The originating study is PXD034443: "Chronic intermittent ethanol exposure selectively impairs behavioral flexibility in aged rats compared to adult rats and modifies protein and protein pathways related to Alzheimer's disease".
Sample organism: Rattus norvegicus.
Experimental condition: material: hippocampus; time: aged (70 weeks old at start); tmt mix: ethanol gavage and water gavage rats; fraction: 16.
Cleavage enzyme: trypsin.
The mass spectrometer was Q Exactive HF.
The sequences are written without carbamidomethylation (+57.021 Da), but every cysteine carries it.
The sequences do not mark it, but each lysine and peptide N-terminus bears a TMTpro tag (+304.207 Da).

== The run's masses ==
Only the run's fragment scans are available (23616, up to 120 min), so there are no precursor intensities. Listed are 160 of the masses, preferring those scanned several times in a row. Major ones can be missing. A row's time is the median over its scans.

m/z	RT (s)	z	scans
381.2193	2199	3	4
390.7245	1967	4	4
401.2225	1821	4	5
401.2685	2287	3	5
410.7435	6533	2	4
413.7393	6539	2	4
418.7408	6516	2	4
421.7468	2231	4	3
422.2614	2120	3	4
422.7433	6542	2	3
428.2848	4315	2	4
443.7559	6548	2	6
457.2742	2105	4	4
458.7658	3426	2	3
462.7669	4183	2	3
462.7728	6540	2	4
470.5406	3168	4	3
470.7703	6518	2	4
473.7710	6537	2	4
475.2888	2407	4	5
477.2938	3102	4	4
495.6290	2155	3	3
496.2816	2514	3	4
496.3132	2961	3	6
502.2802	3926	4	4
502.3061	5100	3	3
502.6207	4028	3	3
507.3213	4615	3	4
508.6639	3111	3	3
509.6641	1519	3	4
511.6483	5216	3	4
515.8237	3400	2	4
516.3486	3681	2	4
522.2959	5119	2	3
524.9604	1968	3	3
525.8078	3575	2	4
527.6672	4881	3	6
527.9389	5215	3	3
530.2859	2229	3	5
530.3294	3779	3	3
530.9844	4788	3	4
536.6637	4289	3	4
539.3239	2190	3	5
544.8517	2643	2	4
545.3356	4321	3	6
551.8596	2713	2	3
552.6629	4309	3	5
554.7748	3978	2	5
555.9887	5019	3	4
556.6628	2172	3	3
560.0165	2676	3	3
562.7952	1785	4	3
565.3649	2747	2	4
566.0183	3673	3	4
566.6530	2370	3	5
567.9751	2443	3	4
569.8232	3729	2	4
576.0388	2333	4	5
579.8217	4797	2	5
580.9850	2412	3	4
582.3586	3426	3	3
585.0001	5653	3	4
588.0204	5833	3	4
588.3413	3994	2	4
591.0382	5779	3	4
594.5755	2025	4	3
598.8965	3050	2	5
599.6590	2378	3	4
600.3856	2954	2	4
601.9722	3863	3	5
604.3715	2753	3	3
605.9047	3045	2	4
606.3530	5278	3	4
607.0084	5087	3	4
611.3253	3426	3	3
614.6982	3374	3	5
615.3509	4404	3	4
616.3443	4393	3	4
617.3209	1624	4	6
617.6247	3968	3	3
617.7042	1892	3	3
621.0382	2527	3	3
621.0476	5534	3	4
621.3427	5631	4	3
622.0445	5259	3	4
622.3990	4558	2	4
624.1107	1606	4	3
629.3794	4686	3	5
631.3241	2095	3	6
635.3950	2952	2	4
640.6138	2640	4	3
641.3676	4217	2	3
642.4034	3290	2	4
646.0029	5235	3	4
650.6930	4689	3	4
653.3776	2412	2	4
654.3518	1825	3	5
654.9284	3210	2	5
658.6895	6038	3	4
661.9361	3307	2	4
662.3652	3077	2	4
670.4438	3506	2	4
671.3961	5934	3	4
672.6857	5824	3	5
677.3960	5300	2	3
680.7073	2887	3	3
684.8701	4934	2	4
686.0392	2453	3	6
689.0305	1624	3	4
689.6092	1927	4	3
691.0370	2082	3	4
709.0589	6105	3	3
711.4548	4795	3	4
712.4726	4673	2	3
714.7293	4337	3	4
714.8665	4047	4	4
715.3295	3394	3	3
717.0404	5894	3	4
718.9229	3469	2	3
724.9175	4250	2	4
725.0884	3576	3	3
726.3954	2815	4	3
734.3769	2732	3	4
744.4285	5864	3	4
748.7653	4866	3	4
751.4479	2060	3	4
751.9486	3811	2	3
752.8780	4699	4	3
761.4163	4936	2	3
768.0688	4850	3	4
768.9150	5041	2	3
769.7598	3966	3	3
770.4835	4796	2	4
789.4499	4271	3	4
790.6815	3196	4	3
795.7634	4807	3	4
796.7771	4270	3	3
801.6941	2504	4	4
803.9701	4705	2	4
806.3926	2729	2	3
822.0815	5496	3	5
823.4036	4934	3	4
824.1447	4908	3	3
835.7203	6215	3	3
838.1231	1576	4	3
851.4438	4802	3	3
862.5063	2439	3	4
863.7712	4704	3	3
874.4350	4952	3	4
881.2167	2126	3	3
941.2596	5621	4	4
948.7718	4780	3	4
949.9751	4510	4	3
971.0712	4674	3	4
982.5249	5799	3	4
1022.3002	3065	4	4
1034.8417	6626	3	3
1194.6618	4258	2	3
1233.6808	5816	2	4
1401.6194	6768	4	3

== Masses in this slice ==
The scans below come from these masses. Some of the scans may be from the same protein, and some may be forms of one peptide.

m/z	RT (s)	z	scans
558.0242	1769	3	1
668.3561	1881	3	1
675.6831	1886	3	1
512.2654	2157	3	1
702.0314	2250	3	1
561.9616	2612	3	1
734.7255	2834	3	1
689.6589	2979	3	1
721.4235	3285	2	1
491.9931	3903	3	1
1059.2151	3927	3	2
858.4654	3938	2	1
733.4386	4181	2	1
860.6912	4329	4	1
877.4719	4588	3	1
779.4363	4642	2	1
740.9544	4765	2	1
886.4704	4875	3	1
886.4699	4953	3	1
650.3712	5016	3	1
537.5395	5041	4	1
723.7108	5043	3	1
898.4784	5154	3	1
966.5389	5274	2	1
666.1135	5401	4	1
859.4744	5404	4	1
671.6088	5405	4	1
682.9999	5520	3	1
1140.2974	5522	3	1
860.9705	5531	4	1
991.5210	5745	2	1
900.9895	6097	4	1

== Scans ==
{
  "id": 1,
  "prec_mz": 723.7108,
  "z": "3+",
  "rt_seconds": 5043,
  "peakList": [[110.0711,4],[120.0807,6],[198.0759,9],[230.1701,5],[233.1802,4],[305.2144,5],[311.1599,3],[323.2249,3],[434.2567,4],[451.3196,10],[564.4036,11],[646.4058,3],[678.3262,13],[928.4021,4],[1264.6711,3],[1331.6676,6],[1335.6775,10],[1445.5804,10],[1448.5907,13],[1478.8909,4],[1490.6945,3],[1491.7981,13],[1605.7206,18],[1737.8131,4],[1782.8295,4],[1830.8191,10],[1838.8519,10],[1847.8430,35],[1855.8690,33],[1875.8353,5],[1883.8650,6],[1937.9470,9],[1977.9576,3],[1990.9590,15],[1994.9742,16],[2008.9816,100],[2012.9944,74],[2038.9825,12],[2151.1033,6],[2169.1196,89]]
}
What it could be:
1. EEDLNSFSIEDLK and a sodium ion in place of a proton (+21.982 Da), position not fixed by the fragments: 0.40
Protein: Leukotriene A-4 hydrolase (Lta4h, P30349), if the peptide is right
Assignments:
120.08,imm(F)
305.21,whole tag
434.26,b1
451.32,y1
564.40,y2
678.33,b3
1264.67,y8
1490.69,b10
1491.80,y10
1605.72,b11
2169.12,prec

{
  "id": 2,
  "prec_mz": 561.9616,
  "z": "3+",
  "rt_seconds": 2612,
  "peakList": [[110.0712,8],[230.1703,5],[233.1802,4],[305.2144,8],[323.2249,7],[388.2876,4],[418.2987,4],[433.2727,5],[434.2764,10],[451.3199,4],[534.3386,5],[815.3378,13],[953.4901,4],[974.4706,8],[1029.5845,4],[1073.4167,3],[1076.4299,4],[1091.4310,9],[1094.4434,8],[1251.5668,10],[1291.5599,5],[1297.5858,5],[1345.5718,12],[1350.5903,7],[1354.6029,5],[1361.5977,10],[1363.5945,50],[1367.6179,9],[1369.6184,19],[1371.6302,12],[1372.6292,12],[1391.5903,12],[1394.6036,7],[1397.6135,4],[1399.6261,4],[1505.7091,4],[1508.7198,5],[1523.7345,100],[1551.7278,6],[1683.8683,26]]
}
What it could be:
1. IYEQDEEK plus a sodium ion in place of a proton (+21.982 Da), site not determined: 0.40
Protein: Glyoxalase domain-containing protein 4 (Glod4, Q5I0D1), if the peptide is right
Assignments:
305.21,whole tag
418.30,b1
451.32,y1
953.49,b5
974.47,y5
1683.87,prec

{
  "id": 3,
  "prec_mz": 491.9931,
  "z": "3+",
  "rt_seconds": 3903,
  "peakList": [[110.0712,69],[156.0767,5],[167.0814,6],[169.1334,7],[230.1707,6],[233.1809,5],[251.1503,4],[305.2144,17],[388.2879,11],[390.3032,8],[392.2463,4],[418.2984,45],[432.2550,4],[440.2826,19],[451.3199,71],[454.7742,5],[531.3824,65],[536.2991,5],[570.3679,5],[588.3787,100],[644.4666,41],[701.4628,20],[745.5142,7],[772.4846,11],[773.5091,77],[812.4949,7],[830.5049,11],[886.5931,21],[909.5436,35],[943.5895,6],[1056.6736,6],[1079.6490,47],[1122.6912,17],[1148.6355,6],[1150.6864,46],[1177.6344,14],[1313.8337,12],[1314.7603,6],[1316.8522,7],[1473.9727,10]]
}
What it could be:
1. IIIELHK: 0.99
Protein: Transformation/transcription domain-associated protein (Trrap, A0ABK0M266)
Assignments:
110.07,imm(H)
251.15,LH internal
305.21,whole tag
390.30,a1
418.30,b1
451.32,y1
531.38,b2
570.37,y2-H2O
588.38,y2
644.47,b3
701.46,y3
745.51,a4
773.51,b4
812.49,y4-H2O
830.50,y4
886.59,b5
943.59,y5
1056.67,y6
1473.97,prec

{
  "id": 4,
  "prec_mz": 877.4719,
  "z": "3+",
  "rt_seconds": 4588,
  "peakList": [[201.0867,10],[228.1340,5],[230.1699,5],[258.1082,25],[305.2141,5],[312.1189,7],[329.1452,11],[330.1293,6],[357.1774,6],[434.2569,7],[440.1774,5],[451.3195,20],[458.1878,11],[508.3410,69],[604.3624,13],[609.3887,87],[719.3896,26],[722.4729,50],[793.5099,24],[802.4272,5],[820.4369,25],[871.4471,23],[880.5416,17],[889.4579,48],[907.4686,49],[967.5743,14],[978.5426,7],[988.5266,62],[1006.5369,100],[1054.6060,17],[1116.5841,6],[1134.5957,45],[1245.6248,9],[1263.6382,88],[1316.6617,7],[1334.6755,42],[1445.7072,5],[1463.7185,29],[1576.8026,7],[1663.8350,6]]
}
What it could be:
1. EGLDTSVQEAELSSSAITGK: 0.99
Protein: Calmodulin-regulated spectrin-associated protein 1 (Camsap1, D3Z8E6)
Assignments:
201.09,EA internal
228.13,VQ internal
258.11,QE internal
305.21,whole tag
312.12,EAE-H2O internal
329.15,QEA internal
330.13,EAE internal
357.18,VQE internal
434.26,b1
451.32,y1
458.19,QEAE internal
508.34,y2
604.36,b3
609.39,y3
719.39,b4
722.47,y4
793.51,y5
802.43,b5-H2O
820.44,b5
880.54,y6
889.46,b6-H2O
907.47,b6
967.57,y7
978.54,a7
988.53,b7-H2O
1006.54,b7
1054.61,y8
1116.58,b8-H2O
1134.60,b8
1245.62,b9-H2O
1263.64,b9
1316.66,b10-H2O
1334.68,b10
1445.71,b11-H2O
1463.72,b11
1576.80,b12
1663.84,b13

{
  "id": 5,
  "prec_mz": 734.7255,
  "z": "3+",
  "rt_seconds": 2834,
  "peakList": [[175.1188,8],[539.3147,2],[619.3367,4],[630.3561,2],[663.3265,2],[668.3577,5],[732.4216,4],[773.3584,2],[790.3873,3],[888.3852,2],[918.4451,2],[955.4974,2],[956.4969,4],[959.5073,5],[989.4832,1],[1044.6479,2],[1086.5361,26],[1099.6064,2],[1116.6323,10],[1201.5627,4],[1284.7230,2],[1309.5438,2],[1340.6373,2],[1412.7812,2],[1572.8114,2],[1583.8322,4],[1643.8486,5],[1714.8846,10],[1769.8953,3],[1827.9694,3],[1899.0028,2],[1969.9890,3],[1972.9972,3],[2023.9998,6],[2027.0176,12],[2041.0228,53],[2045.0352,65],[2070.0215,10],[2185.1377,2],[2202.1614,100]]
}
What it could be:
1. QGELIRDPAQCAAIAER: 0.99
Protein: NudC domain-containing protein 1 (Nudcd1, A0A9K3Y8F7)
Assignments:
175.12,y1
619.34,b3
630.36,y6
732.42,b4
773.36,y7-NH3
790.39,y7
918.45,y8
989.48,y9
1086.54,y10
1099.61,b7-NH3
1116.63,b7
1201.56,y11
1284.72,b9
1340.64,y12-NH3
1412.78,b10
1572.81,b11
1583.83,y14
1643.85,b12
1714.88,b13
1769.90,y16
1827.97,b14
1899.00,b15
2202.16,prec

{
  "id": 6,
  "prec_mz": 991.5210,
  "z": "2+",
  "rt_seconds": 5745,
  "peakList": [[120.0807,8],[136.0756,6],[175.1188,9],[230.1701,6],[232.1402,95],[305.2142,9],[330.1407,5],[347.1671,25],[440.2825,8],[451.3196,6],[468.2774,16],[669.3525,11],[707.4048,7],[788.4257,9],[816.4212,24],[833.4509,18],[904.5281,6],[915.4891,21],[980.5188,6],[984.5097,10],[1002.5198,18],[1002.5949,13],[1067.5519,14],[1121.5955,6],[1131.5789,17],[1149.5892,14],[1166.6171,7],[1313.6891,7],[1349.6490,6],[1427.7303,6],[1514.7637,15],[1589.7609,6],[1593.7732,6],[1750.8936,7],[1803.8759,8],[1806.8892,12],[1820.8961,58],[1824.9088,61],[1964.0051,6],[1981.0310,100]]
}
What it could be:
1. YSNFVSFPLYLN(deam)GR: 0.99
Protein: Heat shock protein 75 kDa, mitochondrial (Trap1, Q5XHZ0)
Assignments:
120.08,imm(F)
136.08,imm(Y)
175.12,y1
232.14,y2
305.21,whole tag
330.14,y3-NH3
347.17,y3
440.28,a1
468.28,b1
669.35,b3
788.43,a4
816.42,b4
833.45,y7
915.49,b5
980.52,y8
984.51,b6-H2O
1002.52,b6
1067.55,y9
1121.60,a7
1131.58,b7-H2O
1149.59,b7
1166.62,y10
1313.69,y11
1427.73,y12
1514.76,y13
1750.89,b12

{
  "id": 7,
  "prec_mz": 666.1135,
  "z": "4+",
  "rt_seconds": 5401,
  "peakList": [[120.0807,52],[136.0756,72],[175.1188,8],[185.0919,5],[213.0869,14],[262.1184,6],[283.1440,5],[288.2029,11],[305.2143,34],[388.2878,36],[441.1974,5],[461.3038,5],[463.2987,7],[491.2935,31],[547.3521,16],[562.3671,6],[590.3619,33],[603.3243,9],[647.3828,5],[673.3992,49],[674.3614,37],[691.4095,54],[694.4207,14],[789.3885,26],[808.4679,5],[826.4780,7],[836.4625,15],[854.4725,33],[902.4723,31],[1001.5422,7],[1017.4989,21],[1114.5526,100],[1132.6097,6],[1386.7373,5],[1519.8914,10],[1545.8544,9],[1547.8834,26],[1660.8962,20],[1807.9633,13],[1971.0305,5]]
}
What it could be:
1. WVTYFNKPDIDAWELR: 0.99
Protein: Cytochrome c oxidase subunit 5A, mitochondrial (Cox5a, P11240)
Assignments:
120.08,imm(F)
136.08,imm(Y)
175.12,y1
185.09,PD-CO internal
213.09,PD internal
262.12,FN internal
288.20,y2
305.21,whole tag
441.20,PDID internal
463.30,a1
491.29,b1
547.35,NK internal
562.37,a2
590.36,b2
603.32,y4
673.40,b3-H2O
674.36,y5
691.41,b3
694.42,FNK internal
789.39,y6
826.48,a4
836.46,b4-H2O
854.47,b4
902.47,y7
1001.54,b5
1017.50,y8
1114.55,y9
1519.89,a7
1547.88,b7
1660.90,y11
1807.96,y12
1971.03,y13

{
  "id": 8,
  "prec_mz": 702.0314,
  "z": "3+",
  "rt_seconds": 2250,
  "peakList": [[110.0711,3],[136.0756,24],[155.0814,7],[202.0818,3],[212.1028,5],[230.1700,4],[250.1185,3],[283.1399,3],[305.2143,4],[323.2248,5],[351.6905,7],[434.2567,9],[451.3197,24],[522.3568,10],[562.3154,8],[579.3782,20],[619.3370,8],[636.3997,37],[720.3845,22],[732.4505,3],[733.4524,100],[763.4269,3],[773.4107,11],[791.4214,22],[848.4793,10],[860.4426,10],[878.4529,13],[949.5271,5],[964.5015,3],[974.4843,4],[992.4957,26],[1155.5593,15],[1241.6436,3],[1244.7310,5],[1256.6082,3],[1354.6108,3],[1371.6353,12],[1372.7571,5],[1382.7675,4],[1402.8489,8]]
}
What it could be:
1. EQGTASNYTDPGGAK: 0.99
Protein: ALF transcription elongation factor 4 (Aff4, A0A8I6GGV9)
Assignments:
136.08,imm(Y)
155.08,PG internal
202.08,SN internal
212.10,PGG internal
283.14,PGGA internal
305.21,whole tag
434.26,b1
451.32,y1
522.36,y2
562.32,b2
579.38,y3
619.34,b3
636.40,y4
720.38,b4
733.45,y5
763.43,a5
773.41,b5-H2O
791.42,b5
848.48,y6
860.44,b6-H2O
878.45,b6
949.53,y7
964.50,a7
974.48,b7-H2O
992.50,b7
1155.56,b8
1256.61,b9
1354.61,b10-NH3
1371.64,b10

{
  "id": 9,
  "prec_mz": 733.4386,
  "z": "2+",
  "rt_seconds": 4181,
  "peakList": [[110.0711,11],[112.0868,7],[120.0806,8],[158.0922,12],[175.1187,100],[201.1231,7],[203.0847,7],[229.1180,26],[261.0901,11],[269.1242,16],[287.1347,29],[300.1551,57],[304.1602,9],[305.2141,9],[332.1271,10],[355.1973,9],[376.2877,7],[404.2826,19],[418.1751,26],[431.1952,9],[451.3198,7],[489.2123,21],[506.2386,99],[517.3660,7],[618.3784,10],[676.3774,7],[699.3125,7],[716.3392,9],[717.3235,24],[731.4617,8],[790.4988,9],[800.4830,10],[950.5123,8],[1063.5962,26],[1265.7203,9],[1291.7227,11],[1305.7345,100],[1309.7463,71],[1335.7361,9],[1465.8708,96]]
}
What it could be:
1. VLATTPSAVFR: 0.90
Protein: Aladin (Aaas, D3ZNS8)
Assignments:
112.09,imm(R-NH3)
120.08,imm(F)
158.09,y1-NH3
175.12,y1
305.21,whole tag
376.29,a1
404.28,b1
517.37,b2
676.38,y6
790.50,b5
1465.87,prec

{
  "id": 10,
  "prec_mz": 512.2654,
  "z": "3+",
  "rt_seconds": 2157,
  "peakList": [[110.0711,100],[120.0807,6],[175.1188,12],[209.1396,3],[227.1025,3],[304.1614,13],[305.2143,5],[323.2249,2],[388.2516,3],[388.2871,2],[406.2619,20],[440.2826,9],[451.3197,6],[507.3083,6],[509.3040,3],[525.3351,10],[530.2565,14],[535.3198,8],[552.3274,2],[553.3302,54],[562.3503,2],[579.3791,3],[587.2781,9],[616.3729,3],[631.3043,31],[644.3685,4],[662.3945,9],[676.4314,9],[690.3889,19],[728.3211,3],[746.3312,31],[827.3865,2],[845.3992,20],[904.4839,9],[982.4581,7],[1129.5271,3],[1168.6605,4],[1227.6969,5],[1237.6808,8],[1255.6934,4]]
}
What it could be:
1. TFHVDTPEER: 0.99
Protein: RAC-gamma serine/threonine-protein kinase (Akt3, Q63484)
Assignments:
110.07,imm(H)
120.08,imm(F)
175.12,y1
227.10,PE internal
304.16,y2
305.21,whole tag
406.26,b1
525.34,a2
530.26,y4
535.32,b2-H2O
553.33,b2
631.30,y5
662.39,a3
690.39,b3
728.32,y6-H2O
746.33,y6
827.39,y7-H2O
845.40,y7
904.48,b5
982.46,y8
1129.53,y9

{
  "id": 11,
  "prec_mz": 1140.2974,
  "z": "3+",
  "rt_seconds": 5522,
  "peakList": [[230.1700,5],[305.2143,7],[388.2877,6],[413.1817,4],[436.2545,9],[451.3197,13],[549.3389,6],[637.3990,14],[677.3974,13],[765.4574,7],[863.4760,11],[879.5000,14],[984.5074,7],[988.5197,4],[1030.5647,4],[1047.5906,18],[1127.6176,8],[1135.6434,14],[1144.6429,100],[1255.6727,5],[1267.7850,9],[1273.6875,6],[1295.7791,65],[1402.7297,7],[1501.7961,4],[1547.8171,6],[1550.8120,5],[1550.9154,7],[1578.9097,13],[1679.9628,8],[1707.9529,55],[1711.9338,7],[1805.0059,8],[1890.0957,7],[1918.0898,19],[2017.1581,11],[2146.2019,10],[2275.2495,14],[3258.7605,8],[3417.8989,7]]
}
What it could be:
1. MLQWKPWEPLVEEPPANQWK: 0.99
Protein: NADH dehydrogenase [ubiquinone] 1 alpha subcomplex subunit 5 (Ndufa5, Q63362)
Assignments:
305.21,whole tag
413.18,PWE internal
436.25,b1
451.32,y1
549.34,b2
637.40,y2
677.40,b3
765.46,y3
863.48,b4
879.50,y4
1030.56,y6-NH3
1047.59,y6
1127.62,y7-NH3
1144.64,y7
1255.67,y8-H2O
1267.79,a5
1273.69,y8
1295.78,b5
1402.73,y9
1501.80,y10
1550.92,a7
1578.91,b7
1679.96,a8
1707.95,b8
1711.93,y12
1805.01,b9
1890.10,a10
1918.09,b10
2017.16,b11
2146.20,b12
2275.25,b13

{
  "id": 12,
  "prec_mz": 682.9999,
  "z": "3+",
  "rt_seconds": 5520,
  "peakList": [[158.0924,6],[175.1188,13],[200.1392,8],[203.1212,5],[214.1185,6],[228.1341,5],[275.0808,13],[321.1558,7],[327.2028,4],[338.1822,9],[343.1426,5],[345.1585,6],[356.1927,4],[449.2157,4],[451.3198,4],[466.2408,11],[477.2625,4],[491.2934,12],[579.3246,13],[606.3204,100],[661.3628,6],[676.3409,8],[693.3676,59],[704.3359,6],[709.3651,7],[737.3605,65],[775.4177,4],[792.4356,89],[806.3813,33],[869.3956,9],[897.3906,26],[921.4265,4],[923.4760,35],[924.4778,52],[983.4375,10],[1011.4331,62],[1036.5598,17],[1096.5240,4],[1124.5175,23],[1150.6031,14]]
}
What it could be:
1. WDMCNLMVNLQYR: 0.99
Protein: Carboxypeptidase (Ctsa, A6JXC2)
Assignments:
158.09,y1-NH3
175.12,y1
200.14,NL-CO internal
214.12,VN internal
228.13,NL internal
275.08,CN internal
321.16,y2-NH3
327.20,VNL internal
338.18,y2
345.16,MVN internal
356.19,NLQ internal
449.22,y3-NH3
466.24,y3
491.29,b1
579.32,y4
606.32,b2
676.34,y5-NH3
693.37,y5
709.37,a3
737.36,b3
792.44,y6
869.40,a4
897.39,b4
923.48,y7
983.44,a5
1011.43,b5
1036.56,y8
1096.52,a6
1124.52,b6
1150.60,y9

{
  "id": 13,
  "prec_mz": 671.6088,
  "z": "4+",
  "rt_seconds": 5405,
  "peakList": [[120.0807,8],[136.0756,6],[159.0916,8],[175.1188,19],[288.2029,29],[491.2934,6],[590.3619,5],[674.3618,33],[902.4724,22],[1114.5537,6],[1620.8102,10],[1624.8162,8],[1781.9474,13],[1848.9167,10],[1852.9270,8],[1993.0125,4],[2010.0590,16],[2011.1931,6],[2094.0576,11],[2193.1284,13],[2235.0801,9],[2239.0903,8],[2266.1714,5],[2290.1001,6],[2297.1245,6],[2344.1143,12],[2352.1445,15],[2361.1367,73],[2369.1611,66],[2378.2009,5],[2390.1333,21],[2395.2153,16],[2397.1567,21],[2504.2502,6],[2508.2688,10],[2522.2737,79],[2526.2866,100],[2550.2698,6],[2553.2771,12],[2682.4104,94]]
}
What it could be:
1. WVTYFNKPDIDAWELR with a sodium ion in place of a proton (+21.982 Da); the site is not settled: 0.40
Protein: Cytochrome c oxidase subunit 5A, mitochondrial (Cox5a, P11240), if the peptide is right
Assignments:
120.08,imm(F)
136.08,imm(Y)
159.09,imm(W)
175.12,y1
288.20,y2
491.29,b1
590.36,b2
674.36,y5
902.47,y7
1781.95,b9
1993.01,y13
2010.06,b11
2094.06,y14
2193.13,y15
2378.20,b14-H2O

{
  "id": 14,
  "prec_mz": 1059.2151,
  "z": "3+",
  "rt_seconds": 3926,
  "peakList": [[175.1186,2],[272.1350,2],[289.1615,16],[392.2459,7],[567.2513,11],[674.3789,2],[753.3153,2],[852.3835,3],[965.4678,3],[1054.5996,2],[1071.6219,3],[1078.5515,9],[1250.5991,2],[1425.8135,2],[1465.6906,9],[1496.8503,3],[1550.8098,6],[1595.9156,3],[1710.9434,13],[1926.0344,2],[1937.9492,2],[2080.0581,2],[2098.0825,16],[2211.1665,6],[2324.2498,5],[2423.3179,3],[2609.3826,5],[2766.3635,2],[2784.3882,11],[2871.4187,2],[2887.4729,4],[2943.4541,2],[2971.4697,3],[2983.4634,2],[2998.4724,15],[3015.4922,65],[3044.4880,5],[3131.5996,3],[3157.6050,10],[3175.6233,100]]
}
What it could be:
1. SPGQLQRPTGVAVDTNGDIIVADYDNR: 0.99
Protein: Tripartite motif-containing protein 3 (Trim3, O70277)
Assignments:
175.12,y1
272.14,y2-NH3
289.16,y2
392.25,b1
567.25,y4
674.38,b4
753.32,y6
852.38,y7
965.47,y8
1054.60,b7-NH3
1071.62,b7
1078.55,y9
1250.60,y11
1425.81,b11
1465.69,y13
1496.85,b12
1595.92,b13
1710.94,b14
1926.03,b16
2080.06,b18-H2O
2098.08,b18
2211.17,b19
2324.25,b20
2423.32,b21
2609.38,b23
2766.36,y26-H2O
2784.39,y26
2887.47,b25
3175.62,prec

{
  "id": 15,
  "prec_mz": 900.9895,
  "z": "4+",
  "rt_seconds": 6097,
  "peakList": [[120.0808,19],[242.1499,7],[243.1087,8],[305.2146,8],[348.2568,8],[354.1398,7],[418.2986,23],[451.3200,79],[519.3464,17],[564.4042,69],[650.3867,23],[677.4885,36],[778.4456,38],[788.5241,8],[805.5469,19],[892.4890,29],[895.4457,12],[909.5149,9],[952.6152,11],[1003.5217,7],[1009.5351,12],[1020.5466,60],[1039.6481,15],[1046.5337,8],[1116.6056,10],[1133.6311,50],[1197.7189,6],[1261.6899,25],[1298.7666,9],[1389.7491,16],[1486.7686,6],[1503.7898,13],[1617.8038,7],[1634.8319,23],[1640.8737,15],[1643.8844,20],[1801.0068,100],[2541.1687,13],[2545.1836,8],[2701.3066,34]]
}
What it could be:
1. ITMQNQLQQNMQEGLQITSASFQLIK: 0.99
Protein: SET binding factor 2 (Sbf2, A0A8I6A009)
Assignments:
120.08,imm(F)
242.15,QL internal
243.11,QN internal
305.21,whole tag
418.30,b1
451.32,y1
519.35,b2
564.40,y2
650.39,b3
677.49,y3
778.45,b4
788.52,y4-NH3
805.55,y4
892.49,b5
952.62,y5
1003.52,b6-NH3
1020.55,b6
1039.65,y6
1116.61,b7-NH3
1133.63,b7
1197.72,y8
1261.69,b8
1298.77,y9
1389.75,b9
1486.77,b10-NH3
1503.79,b10
1617.80,b11-NH3
1634.83,b11

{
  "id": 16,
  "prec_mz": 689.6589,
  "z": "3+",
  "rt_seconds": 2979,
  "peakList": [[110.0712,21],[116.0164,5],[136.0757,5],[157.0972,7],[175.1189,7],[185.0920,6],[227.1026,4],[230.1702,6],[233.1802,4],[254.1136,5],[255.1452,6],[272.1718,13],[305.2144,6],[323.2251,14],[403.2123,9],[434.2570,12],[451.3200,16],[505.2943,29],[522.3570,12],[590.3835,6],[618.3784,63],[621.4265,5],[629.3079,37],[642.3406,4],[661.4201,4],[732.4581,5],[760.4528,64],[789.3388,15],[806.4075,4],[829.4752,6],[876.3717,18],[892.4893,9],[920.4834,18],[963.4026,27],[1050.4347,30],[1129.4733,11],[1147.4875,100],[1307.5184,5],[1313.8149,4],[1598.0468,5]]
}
What it could be:
1. EALAACPSSSCPEMPR: 0.99
Protein: GH3 domain containing (Ghdc, D3ZX06)
Assignments:
157.10,PS-CO internal
175.12,y1
185.09,PS internal
227.10,PE internal
255.15,y2-NH3
272.17,y2
305.21,whole tag
403.21,y3
434.26,b1
505.29,b2
590.38,a3
618.38,b3
629.31,y5
732.46,a5
760.45,b5
789.34,y6
876.37,y7
892.49,a6
920.48,b6
963.40,y8
1050.43,y9
1129.47,y10-H2O
1147.49,y10
1307.52,y11

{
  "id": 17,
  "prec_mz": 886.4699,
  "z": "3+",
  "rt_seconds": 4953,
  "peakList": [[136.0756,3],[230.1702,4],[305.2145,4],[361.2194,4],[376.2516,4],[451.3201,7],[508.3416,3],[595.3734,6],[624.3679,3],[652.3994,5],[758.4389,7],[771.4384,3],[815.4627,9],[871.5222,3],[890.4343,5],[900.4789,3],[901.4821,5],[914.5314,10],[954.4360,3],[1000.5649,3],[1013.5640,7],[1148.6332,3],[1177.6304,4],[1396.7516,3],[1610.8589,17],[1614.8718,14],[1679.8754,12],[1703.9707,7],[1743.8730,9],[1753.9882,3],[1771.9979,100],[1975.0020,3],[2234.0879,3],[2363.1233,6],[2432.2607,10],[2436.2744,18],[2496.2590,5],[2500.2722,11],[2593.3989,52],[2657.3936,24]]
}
What it could be:
1. SIFYVPEMKPSM(ox)FDVSR: 0.90
Protein: Heat shock protein 75 kDa, mitochondrial (Trap1, Q5XHZ0)
Assignments:
136.08,imm(Y)
305.21,whole tag
361.22,y3
652.40,b3
815.46,b4
890.43,y8-CH4SO
914.53,b5
954.44,y8
1679.88,y12-CH4SO
1703.97,b9
1743.87,y12
2657.39,prec

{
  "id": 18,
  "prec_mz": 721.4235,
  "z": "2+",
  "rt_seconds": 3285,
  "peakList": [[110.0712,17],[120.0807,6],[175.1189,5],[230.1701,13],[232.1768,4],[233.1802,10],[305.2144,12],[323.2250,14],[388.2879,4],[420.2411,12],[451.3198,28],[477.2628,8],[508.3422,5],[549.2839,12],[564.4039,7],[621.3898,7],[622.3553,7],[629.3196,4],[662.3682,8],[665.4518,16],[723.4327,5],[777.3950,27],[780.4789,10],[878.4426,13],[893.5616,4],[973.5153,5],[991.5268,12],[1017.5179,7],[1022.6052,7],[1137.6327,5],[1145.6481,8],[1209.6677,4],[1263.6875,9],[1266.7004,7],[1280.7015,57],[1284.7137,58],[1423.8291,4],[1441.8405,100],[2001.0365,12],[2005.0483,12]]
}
What it could be:
1. DEIDTLK: 0.90
2. DELDTLK: 0.10
The sequence fits with Ile and with Leu.
Protein: Protein phosphatase 1 regulatory subunit 21 (Ppp1r21, F1LYZ8)
Assignments, assuming the first:
305.21,whole tag
420.24,b1
451.32,y1
549.28,b2
564.40,y2
662.37,b3
665.45,y3
777.40,b4
780.48,y4
878.44,b5
893.56,y5
973.52,b6-H2O
991.53,b6
1022.61,y6
1441.84,prec

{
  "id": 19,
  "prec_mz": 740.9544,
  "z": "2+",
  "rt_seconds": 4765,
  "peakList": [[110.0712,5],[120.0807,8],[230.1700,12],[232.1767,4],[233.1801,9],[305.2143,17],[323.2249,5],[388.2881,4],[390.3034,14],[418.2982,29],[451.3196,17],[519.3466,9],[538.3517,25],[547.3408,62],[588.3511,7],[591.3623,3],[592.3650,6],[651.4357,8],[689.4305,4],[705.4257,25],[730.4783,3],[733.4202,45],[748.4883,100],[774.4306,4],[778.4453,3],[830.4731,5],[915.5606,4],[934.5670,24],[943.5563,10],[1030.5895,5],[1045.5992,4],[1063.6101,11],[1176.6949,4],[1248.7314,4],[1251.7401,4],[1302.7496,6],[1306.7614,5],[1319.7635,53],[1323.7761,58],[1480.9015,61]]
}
What it could be:
1. LEWPLSK: 0.99
Protein: Glyoxalase domain-containing protein 4 (Glod4, Q5I0D1)
Assignments:
305.21,whole tag
390.30,a1
418.30,b1
451.32,y1
519.35,a2
538.35,y2
547.34,b2
651.44,y3
705.43,a3
730.48,y4-H2O
733.42,b3
748.49,y4
830.47,b4
915.56,a5
934.57,y5
943.56,b5
1030.59,b6
1045.60,y6-H2O
1063.61,y6
1480.90,prec

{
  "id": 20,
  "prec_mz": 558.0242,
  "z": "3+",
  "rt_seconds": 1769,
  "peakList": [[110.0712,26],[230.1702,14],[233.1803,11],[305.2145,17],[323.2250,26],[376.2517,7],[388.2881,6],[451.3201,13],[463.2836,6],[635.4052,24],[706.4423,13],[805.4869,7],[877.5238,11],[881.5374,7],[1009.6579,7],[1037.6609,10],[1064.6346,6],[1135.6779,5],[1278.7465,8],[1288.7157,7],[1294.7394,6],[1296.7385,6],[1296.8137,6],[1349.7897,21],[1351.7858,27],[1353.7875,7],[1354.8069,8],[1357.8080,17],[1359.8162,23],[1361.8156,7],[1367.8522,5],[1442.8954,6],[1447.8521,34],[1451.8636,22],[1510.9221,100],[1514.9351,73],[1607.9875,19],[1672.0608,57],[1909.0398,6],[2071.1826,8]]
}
What it could be:
1. AASKAPSK: 0.90
Protein: Histone H1.0 (H1-0, P43278)
Assignments:
305.21,whole tag
376.25,b1
451.32,y1
635.41,y3
706.44,y4
1037.66,b5
1296.81,y7
1672.06,prec

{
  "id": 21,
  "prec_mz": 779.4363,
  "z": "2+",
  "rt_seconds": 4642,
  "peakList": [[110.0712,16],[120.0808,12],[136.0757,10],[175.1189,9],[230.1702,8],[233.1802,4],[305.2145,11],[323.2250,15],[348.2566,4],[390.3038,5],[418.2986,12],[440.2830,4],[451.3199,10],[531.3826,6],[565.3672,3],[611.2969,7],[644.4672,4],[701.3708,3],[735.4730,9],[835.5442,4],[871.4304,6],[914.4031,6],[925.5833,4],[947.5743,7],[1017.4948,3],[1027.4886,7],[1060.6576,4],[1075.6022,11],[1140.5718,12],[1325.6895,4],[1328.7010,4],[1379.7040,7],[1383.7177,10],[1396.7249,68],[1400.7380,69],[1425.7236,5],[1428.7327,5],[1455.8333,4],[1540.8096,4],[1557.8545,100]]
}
What it could be:
1. LLLSSELYCR: 0.99
Protein: Calmodulin-regulated spectrin-associated protein 1 (Camsap1, D3Z8E6)
Assignments:
136.08,imm(Y)
175.12,y1
305.21,whole tag
390.30,a1
418.30,b1
531.38,b2
611.30,y4
644.47,b3
914.40,y7
947.57,b6
1027.49,y8
1060.66,b7
1140.57,y9
1557.85,prec

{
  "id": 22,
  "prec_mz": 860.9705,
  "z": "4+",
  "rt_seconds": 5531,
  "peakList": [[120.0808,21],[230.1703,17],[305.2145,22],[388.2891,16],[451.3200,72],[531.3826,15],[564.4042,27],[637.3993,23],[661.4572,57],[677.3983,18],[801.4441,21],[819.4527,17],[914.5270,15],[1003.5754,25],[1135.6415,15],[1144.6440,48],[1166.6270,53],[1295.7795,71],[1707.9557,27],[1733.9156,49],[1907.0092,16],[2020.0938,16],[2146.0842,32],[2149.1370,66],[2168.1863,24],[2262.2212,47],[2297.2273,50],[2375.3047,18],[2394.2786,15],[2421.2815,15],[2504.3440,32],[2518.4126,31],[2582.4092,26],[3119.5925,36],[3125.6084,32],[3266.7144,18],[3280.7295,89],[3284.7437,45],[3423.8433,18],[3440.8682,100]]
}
What it could be:
1. MLQWKPWEPLVEEPPANQWK with a sodium ion in place of a proton (+21.982 Da); the site is not settled: 0.40
Protein: NADH dehydrogenase [ubiquinone] 1 alpha subcomplex subunit 5 (Ndufa5, Q63362), if the peptide is right
Assignments:
305.21,whole tag
451.32,y1
637.40,y2
677.40,b3
1144.64,y7
1295.78,b5
1707.96,b8
1733.92,y12
2146.08,y15
2297.23,b13
2394.28,b14
3440.87,prec

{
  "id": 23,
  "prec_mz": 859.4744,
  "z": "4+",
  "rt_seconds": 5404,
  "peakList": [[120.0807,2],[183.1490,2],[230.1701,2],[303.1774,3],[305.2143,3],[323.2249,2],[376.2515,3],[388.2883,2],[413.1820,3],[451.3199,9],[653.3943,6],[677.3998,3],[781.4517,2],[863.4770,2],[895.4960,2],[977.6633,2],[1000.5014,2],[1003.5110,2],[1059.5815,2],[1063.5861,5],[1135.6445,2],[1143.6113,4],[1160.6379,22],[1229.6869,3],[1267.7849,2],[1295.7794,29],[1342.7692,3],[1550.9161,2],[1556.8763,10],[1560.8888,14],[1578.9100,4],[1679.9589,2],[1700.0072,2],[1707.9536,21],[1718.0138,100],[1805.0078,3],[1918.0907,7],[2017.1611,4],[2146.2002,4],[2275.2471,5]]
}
Against scan 11, the neutral mass is about 16.00 Da heavier. Shared peaks include that scan's b7, b8, b9, b10, b11, b12, b13 and y1. Shifted by that mass: scan 11's y2 to 653.39, y3 to 781.45, y4 to 895.50, y6 to 1063.59, y7 to 1160.64.
What it could be:
1. MLQWKPWEPLVEEPPANQW(ox)K: 0.90
Protein: NADH dehydrogenase [ubiquinone] 1 alpha subcomplex subunit 5 (Ndufa5, Q63362)
Assignments:
305.21,whole tag
413.18,PWE internal
451.32,y1
653.39,y2
677.40,b3
781.45,y3
863.48,b4
895.50,y4
1063.59,y6
1143.61,y7-NH3
1160.64,y7
1267.78,a5
1295.78,b5
1550.92,a7
1560.89,b7-H2O
1578.91,b7
1679.96,a8
1707.95,b8
1805.01,b9
1918.09,b10
2017.16,b11
2146.20,b12
2275.25,b13

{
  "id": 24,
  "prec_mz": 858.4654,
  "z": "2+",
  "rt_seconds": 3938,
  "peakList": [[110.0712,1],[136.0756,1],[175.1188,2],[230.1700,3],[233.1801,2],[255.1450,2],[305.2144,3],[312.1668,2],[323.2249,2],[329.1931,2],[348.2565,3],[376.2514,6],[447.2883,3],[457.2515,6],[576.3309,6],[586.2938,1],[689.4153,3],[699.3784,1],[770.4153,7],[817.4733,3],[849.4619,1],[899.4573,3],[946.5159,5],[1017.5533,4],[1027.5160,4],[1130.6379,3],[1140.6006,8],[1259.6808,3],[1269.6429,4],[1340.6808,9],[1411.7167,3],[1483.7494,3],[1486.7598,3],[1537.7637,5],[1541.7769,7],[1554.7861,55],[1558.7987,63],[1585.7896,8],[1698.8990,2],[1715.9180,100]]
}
What it could be:
1. AAELQEALEQGPR: 0.99
Protein: GH3 domain containing (Ghdc, D3ZX06)
Assignments:
175.12,y1
255.15,y2-NH3
305.21,whole tag
312.17,y3-NH3
329.19,y3
348.26,a1
376.25,b1
447.29,b2
457.25,y4
576.33,b3
586.29,y5
689.42,b4
699.38,y6
770.42,y7
817.47,b5
849.46,prec-H2O++
899.46,y8
946.52,b6
1017.55,b7
1027.52,y9
1130.64,b8
1140.60,y10
1259.68,b9
1269.64,y11
1340.68,y12
1715.92,prec

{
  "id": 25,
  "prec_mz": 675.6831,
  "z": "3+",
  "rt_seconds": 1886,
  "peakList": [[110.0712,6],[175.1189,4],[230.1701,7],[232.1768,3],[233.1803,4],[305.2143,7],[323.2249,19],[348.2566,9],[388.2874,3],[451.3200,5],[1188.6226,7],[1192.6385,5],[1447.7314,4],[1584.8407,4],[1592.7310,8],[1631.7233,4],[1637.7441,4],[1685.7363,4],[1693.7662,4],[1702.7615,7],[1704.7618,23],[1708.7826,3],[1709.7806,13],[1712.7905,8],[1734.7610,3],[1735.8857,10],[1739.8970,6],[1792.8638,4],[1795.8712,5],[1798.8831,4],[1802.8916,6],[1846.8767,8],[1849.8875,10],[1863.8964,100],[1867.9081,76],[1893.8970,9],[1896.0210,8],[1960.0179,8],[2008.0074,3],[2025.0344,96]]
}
What it could be:
1. SGESSSQLSQEQK + a sodium ion in place of a proton (+21.982 Da) (site open): 0.35
Protein: Protein phosphatase 1 regulatory subunit 21 (Ppp1r21, F1LYZ8), if the peptide is right
Assignments:
305.21,whole tag
451.32,y1
1447.73,y10
2025.03,prec

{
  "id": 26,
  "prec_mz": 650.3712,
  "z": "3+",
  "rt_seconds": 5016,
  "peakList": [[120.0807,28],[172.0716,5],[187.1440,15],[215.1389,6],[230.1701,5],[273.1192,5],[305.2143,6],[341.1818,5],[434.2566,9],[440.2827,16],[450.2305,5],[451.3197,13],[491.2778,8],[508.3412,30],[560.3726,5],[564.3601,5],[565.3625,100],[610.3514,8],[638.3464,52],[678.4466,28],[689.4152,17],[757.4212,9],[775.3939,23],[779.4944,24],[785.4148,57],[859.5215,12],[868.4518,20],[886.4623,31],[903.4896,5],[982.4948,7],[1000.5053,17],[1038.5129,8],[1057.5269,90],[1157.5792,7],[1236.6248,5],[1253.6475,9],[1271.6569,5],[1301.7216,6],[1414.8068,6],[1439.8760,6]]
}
What it could be:
1. EGFFTNGLTLGGK: 0.99
Protein: Profilin-2 (Pfn2, Q9EPC6)
Assignments:
120.08,imm(F)
172.07,NG internal
187.14,LT-CO internal
215.14,LT internal
273.12,TNG internal
305.21,whole tag
434.26,b1
451.32,y1
491.28,b2
508.34,y2
565.36,y3
610.35,a3
638.35,b3
678.45,y4
757.42,a4
779.49,y5
785.41,b4
868.45,b5-H2O
886.46,b5
982.49,b6-H2O
1000.51,b6
1057.53,b7
1253.65,b9-H2O
1271.66,b9

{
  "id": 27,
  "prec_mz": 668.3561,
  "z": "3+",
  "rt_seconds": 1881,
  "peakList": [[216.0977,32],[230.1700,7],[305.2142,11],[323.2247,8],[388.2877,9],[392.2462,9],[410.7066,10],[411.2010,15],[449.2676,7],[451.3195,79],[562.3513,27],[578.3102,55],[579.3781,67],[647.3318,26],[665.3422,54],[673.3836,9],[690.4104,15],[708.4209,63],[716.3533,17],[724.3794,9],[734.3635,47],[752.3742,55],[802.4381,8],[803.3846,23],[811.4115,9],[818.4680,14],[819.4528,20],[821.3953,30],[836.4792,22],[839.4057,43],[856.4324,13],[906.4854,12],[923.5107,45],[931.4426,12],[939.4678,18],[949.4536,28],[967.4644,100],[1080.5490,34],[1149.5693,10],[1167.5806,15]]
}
What it could be:
1. SGESSSQLSQEQK: 0.99
Protein: Protein phosphatase 1 regulatory subunit 21 (Ppp1r21, F1LYZ8)
Assignments:
216.10,SQ internal
305.21,whole tag
392.25,b1
449.27,b2
451.32,y1
562.35,y2-NH3
578.31,b3
579.38,y2
647.33,b4-H2O
665.34,b4
690.41,y3-H2O
708.42,y3
724.38,a5
734.36,b5-H2O
752.37,b5
811.41,a6
818.47,y4-H2O
819.45,y4-NH3
821.40,b6-H2O
836.48,y4
839.41,b6
906.49,y5-NH3
923.51,y5
939.47,a7
949.45,b7-H2O
967.46,b7
1080.55,b8
1149.57,b9-H2O
1167.58,b9

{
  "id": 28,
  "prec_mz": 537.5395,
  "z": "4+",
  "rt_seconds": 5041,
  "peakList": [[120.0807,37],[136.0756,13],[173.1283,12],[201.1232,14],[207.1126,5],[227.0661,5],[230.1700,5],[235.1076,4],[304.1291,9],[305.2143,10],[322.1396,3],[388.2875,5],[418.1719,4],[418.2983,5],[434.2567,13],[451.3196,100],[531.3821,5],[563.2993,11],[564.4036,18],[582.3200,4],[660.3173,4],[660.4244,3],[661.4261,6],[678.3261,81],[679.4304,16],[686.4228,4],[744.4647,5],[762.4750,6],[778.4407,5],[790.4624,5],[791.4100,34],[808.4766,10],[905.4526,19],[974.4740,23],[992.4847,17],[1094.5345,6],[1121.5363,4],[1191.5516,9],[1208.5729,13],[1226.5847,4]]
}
What it could be:
1. EEDLNSFSIEDLK: 0.99
Protein: Leukotriene A-4 hydrolase (Lta4h, P30349)
Assignments:
120.08,imm(F)
173.13,SI-CO internal
201.12,SI internal
207.11,SF-CO internal
235.11,SF internal
304.13,SFS-H2O internal
305.21,whole tag
322.14,SFS internal
434.26,b1
451.32,y1
563.30,b2
564.40,y2
660.32,b3-H2O
661.43,y3-H2O
678.33,b3
679.43,y3
790.46,y4-H2O
791.41,b4
808.48,y4
905.45,b5
974.47,b6-H2O
992.48,b6
1121.54,b7-H2O
1208.57,b8-H2O
1226.58,b8

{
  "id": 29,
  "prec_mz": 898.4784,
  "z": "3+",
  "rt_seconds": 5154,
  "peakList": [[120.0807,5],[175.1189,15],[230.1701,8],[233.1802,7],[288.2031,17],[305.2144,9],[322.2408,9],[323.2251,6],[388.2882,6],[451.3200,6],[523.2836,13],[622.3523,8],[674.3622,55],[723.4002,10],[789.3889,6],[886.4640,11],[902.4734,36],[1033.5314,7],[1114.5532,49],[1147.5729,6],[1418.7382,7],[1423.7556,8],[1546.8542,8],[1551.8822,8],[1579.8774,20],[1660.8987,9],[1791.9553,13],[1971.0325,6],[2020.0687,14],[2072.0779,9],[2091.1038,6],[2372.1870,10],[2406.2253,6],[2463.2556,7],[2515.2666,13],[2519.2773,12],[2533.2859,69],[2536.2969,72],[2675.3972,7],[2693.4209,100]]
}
Relative to scan 7, this peptide measures about 31.99 Da heavier. The peaks in common include that scan's y1, y2, y5, y6, y7, y9, y11 and y13. Moved by the same mass: that scan's b1 to 523.28, b2 to 622.35, b3 to 723.40, b4 to 886.46, b5 to 1033.53.
What it could be:
1. W(diox)VTYFNKPDIDAWELR: 0.90
Protein: Cytochrome c oxidase subunit 5A, mitochondrial (Cox5a, P11240)
Assignments:
120.08,imm(F)
175.12,y1
288.20,y2
305.21,whole tag
523.28,b1
622.35,b2
674.36,y5
723.40,b3
789.39,y6
886.46,b4
902.47,y7
1033.53,b5
1114.55,y9
1147.57,b6
1546.85,y10
1551.88,a7
1579.88,b7
1660.90,y11
1791.96,b9
1971.03,y13
2020.07,b11
2072.08,y14
2091.10,b12
2406.23,b14
2693.42,prec

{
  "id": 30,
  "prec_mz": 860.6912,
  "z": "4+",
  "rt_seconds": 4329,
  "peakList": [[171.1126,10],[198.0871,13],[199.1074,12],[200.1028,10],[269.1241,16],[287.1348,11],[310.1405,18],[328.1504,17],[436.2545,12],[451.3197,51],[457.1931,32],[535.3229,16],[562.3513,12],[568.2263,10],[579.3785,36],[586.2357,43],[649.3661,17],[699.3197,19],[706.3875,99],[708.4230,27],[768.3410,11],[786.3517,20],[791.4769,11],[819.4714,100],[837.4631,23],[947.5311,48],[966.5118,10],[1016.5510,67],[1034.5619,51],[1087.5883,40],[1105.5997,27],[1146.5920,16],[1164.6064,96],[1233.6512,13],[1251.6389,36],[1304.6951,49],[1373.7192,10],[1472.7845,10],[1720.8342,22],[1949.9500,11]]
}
What it could be:
1. MVGGGLQSAQASVPTEEELSPTEEEQK: 0.99
Protein: Tyrosine-protein phosphatase non-receptor type 1 (Ptpn1, P20417)
Assignments:
171.11,GL internal
199.11,PT internal
200.10,AQ internal
269.12,QSA-H2O internal
287.13,QSA internal
310.14,PTE-H2O internal
328.15,PTE internal
436.25,b1
451.32,y1
457.19,PTEE internal
535.32,b2
562.35,y2-NH3
579.38,y2
586.24,PTEEE internal
649.37,b4
699.32,PTEEEL internal
706.39,b5
708.42,y3
791.48,a6
819.47,b6
837.46,y4
947.53,b7
966.51,y5
1016.55,b8-H2O
1034.56,b8
1087.59,b9-H2O
1105.60,b9
1146.59,y7-H2O
1164.61,y7
1233.65,b10
1251.64,y8
1304.70,b11
1373.72,b12-H2O
1472.78,b13-H2O
1949.95,y14

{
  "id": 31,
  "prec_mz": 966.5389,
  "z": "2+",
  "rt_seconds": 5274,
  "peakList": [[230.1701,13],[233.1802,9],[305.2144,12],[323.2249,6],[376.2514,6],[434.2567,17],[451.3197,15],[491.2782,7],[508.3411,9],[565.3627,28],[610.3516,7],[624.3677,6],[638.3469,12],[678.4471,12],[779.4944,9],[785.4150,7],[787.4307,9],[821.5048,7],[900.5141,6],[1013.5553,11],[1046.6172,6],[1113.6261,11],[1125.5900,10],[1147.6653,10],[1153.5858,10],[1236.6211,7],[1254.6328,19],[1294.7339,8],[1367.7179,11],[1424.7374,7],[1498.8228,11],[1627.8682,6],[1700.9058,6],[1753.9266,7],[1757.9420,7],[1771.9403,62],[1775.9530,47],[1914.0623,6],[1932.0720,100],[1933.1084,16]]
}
Compared with scan 26, the neutral mass is about 17.03 Da lighter. Recurring here: scan 26's b2, b3, b4, y1, y2, y3, y4 and y5. Moved by the same mass: scan 26's b9 to 1254.63.
What it could be:
1. EGFFTN(-nh3)GLTLGGK: 0.70
Protein: Profilin-2 (Pfn2, Q9EPC6), if the peptide is right
Assignments:
305.21,whole tag
434.26,b1
451.32,y1
491.28,b2
508.34,y2
565.36,y3
610.35,a3
638.35,b3
678.45,y4
779.49,y5
785.42,b4
1046.62,y8
1125.59,a8
1147.67,y9
1153.59,b8
1236.62,b9-H2O
1254.63,b9
1294.73,y10
1367.72,b10
1424.74,b11
1498.82,y12
1932.07,prec

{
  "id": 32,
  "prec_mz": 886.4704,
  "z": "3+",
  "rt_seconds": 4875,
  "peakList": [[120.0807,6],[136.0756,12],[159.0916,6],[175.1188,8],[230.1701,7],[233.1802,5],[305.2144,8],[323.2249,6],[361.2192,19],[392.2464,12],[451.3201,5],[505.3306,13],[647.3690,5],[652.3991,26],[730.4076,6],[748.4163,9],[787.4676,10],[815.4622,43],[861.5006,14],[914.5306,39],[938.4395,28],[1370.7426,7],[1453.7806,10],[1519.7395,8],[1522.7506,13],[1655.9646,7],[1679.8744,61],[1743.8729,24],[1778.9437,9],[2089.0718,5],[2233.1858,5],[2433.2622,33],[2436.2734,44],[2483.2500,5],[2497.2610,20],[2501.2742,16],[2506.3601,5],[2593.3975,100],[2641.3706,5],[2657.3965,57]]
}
The same precursor as scan 17. A modification may sit on another residue here, which would move the fragments between the two sites. Recurring here: that scan's b3, b4, b5, y3 and y12.
What it could be:
1. SIFYVPEM(ox)KPSMFDVSR: 0.99
Protein: Heat shock protein 75 kDa, mitochondrial (Trap1, Q5XHZ0)
Assignments:
120.08,imm(F)
136.08,imm(Y)
175.12,y1
305.21,whole tag
361.22,y3
392.25,b1
505.33,b2
652.40,b3
787.47,a4
815.46,b4
914.53,b5
938.44,y8
1370.74,y9
1453.78,y10-CH4SO
1655.96,b9-CH4SO
1679.87,y12-CH4SO
1743.87,y12
1778.94,y13-CH4SO
2089.07,y15-CH4SO
2233.19,b14-CH4SO
2657.40,prec

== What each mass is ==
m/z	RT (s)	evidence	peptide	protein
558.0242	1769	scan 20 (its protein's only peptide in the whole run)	AASKAPSK	H1-0 (rests on one peptide)
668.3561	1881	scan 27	SGESSSQLSQEQK	Ppp1r21
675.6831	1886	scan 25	SGESSSQLSQEQK plus a sodium ion in place of a proton (+21.982 Da), site not determined (only a guess)	Ppp1r21, if the peptide is right
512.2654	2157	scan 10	TFHVDTPEER	Akt3
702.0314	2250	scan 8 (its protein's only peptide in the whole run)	EQGTASNYTDPGGAK	Aff4 (rests on one peptide)
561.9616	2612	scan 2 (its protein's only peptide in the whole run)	IYEQDEEK with a sodium ion in place of a proton (+21.982 Da); the site is not settled (only a guess)	Glod4, if the peptide is right (rests on one peptide)
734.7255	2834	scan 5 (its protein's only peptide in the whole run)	QGELIRDPAQCAAIAER	Nudcd1 (rests on one peptide)
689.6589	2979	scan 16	EALAACPSSSCPEMPR	Ghdc
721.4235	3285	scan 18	DEIDTLK	Ppp1r21
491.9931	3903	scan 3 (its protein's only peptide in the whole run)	IIIELHK	Trrap (rests on one peptide)
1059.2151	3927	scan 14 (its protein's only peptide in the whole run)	SPGQLQRPTGVAVDTNGDIIVADYDNR	Trim3 (rests on one peptide)
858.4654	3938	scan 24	AAELQEALEQGPR	Ghdc
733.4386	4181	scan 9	VLATTPSAVFR	Aaas
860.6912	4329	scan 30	MVGGGLQSAQASVPTEEELSPTEEEQK	Ptpn1
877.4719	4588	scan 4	EGLDTSVQEAELSSSAITGK	Camsap1
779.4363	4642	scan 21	LLLSSELYCR	Camsap1
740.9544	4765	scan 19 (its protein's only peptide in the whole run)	LEWPLSK	Glod4 (rests on one peptide)
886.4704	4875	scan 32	SIFYVPEM(ox)KPSMFDVSR	Trap1
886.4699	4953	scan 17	SIFYVPEMKPSM(ox)FDVSR	Trap1
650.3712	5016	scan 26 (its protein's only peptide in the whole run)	EGFFTNGLTLGGK	Pfn2 (rests on one peptide)
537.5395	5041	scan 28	EEDLNSFSIEDLK	Lta4h
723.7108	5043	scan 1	EEDLNSFSIEDLK with a sodium ion in place of a proton (+21.982 Da); the site is not settled (only a guess)	Lta4h, if the peptide is right
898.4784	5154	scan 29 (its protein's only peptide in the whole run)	W(diox)VTYFNKPDIDAWELR	Cox5a (rests on one peptide)
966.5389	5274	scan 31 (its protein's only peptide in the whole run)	EGFFTN(-nh3)GLTLGGK (uncertain)	Pfn2, if the peptide is right (rests on one peptide)
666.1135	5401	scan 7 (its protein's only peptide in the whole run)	WVTYFNKPDIDAWELR	Cox5a (rests on one peptide)
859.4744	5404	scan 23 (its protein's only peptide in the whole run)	MLQWKPWEPLVEEPPANQW(ox)K	Ndufa5 (rests on one peptide)
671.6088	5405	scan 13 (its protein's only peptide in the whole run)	WVTYFNKPDIDAWELR and a sodium ion in place of a proton (+21.982 Da), position not fixed by the fragments (only a guess)	Cox5a, if the peptide is right (rests on one peptide)
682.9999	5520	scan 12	WDMCNLMVNLQYR	Ctsa
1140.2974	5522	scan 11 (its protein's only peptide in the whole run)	MLQWKPWEPLVEEPPANQWK	Ndufa5 (rests on one peptide)
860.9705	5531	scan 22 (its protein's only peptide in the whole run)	MLQWKPWEPLVEEPPANQWK + a sodium ion in place of a proton (+21.982 Da) (site open) (only a guess)	Ndufa5, if the peptide is right (rests on one peptide)
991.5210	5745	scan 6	YSNFVSFPLYLN(deam)GR	Trap1
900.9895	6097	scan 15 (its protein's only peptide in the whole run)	ITMQNQLQQNMQEGLQITSASFQLIK	Sbf2 (rests on one peptide)

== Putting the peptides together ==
- Scans 4 and 21: 2 peptides of Calmodulin-regulated spectrin-associated protein 1 (Camsap1, D3Z8E6). These scans cover residues 80-89 and 1201-1220 of its 1604 residues.
- Scans 6, 17 and 32: 2 peptides of Heat shock protein 75 kDa, mitochondrial (Trap1, Q5XHZ0). These scans cover residues 279-292 and 343-359 of its 706 residues.
- Scans 16 and 24: 2 peptides of GH3 domain containing (Ghdc, D3ZX06). These scans cover residues 235-247 and 495-510 of its 527 residues.
- Scans 18 and 27: 2 peptides of Protein phosphatase 1 regulatory subunit 21 (Ppp1r21, F1LYZ8). These scans cover residues 93-105 and 761-767 of its 780 residues. Scan 25 may belong here too.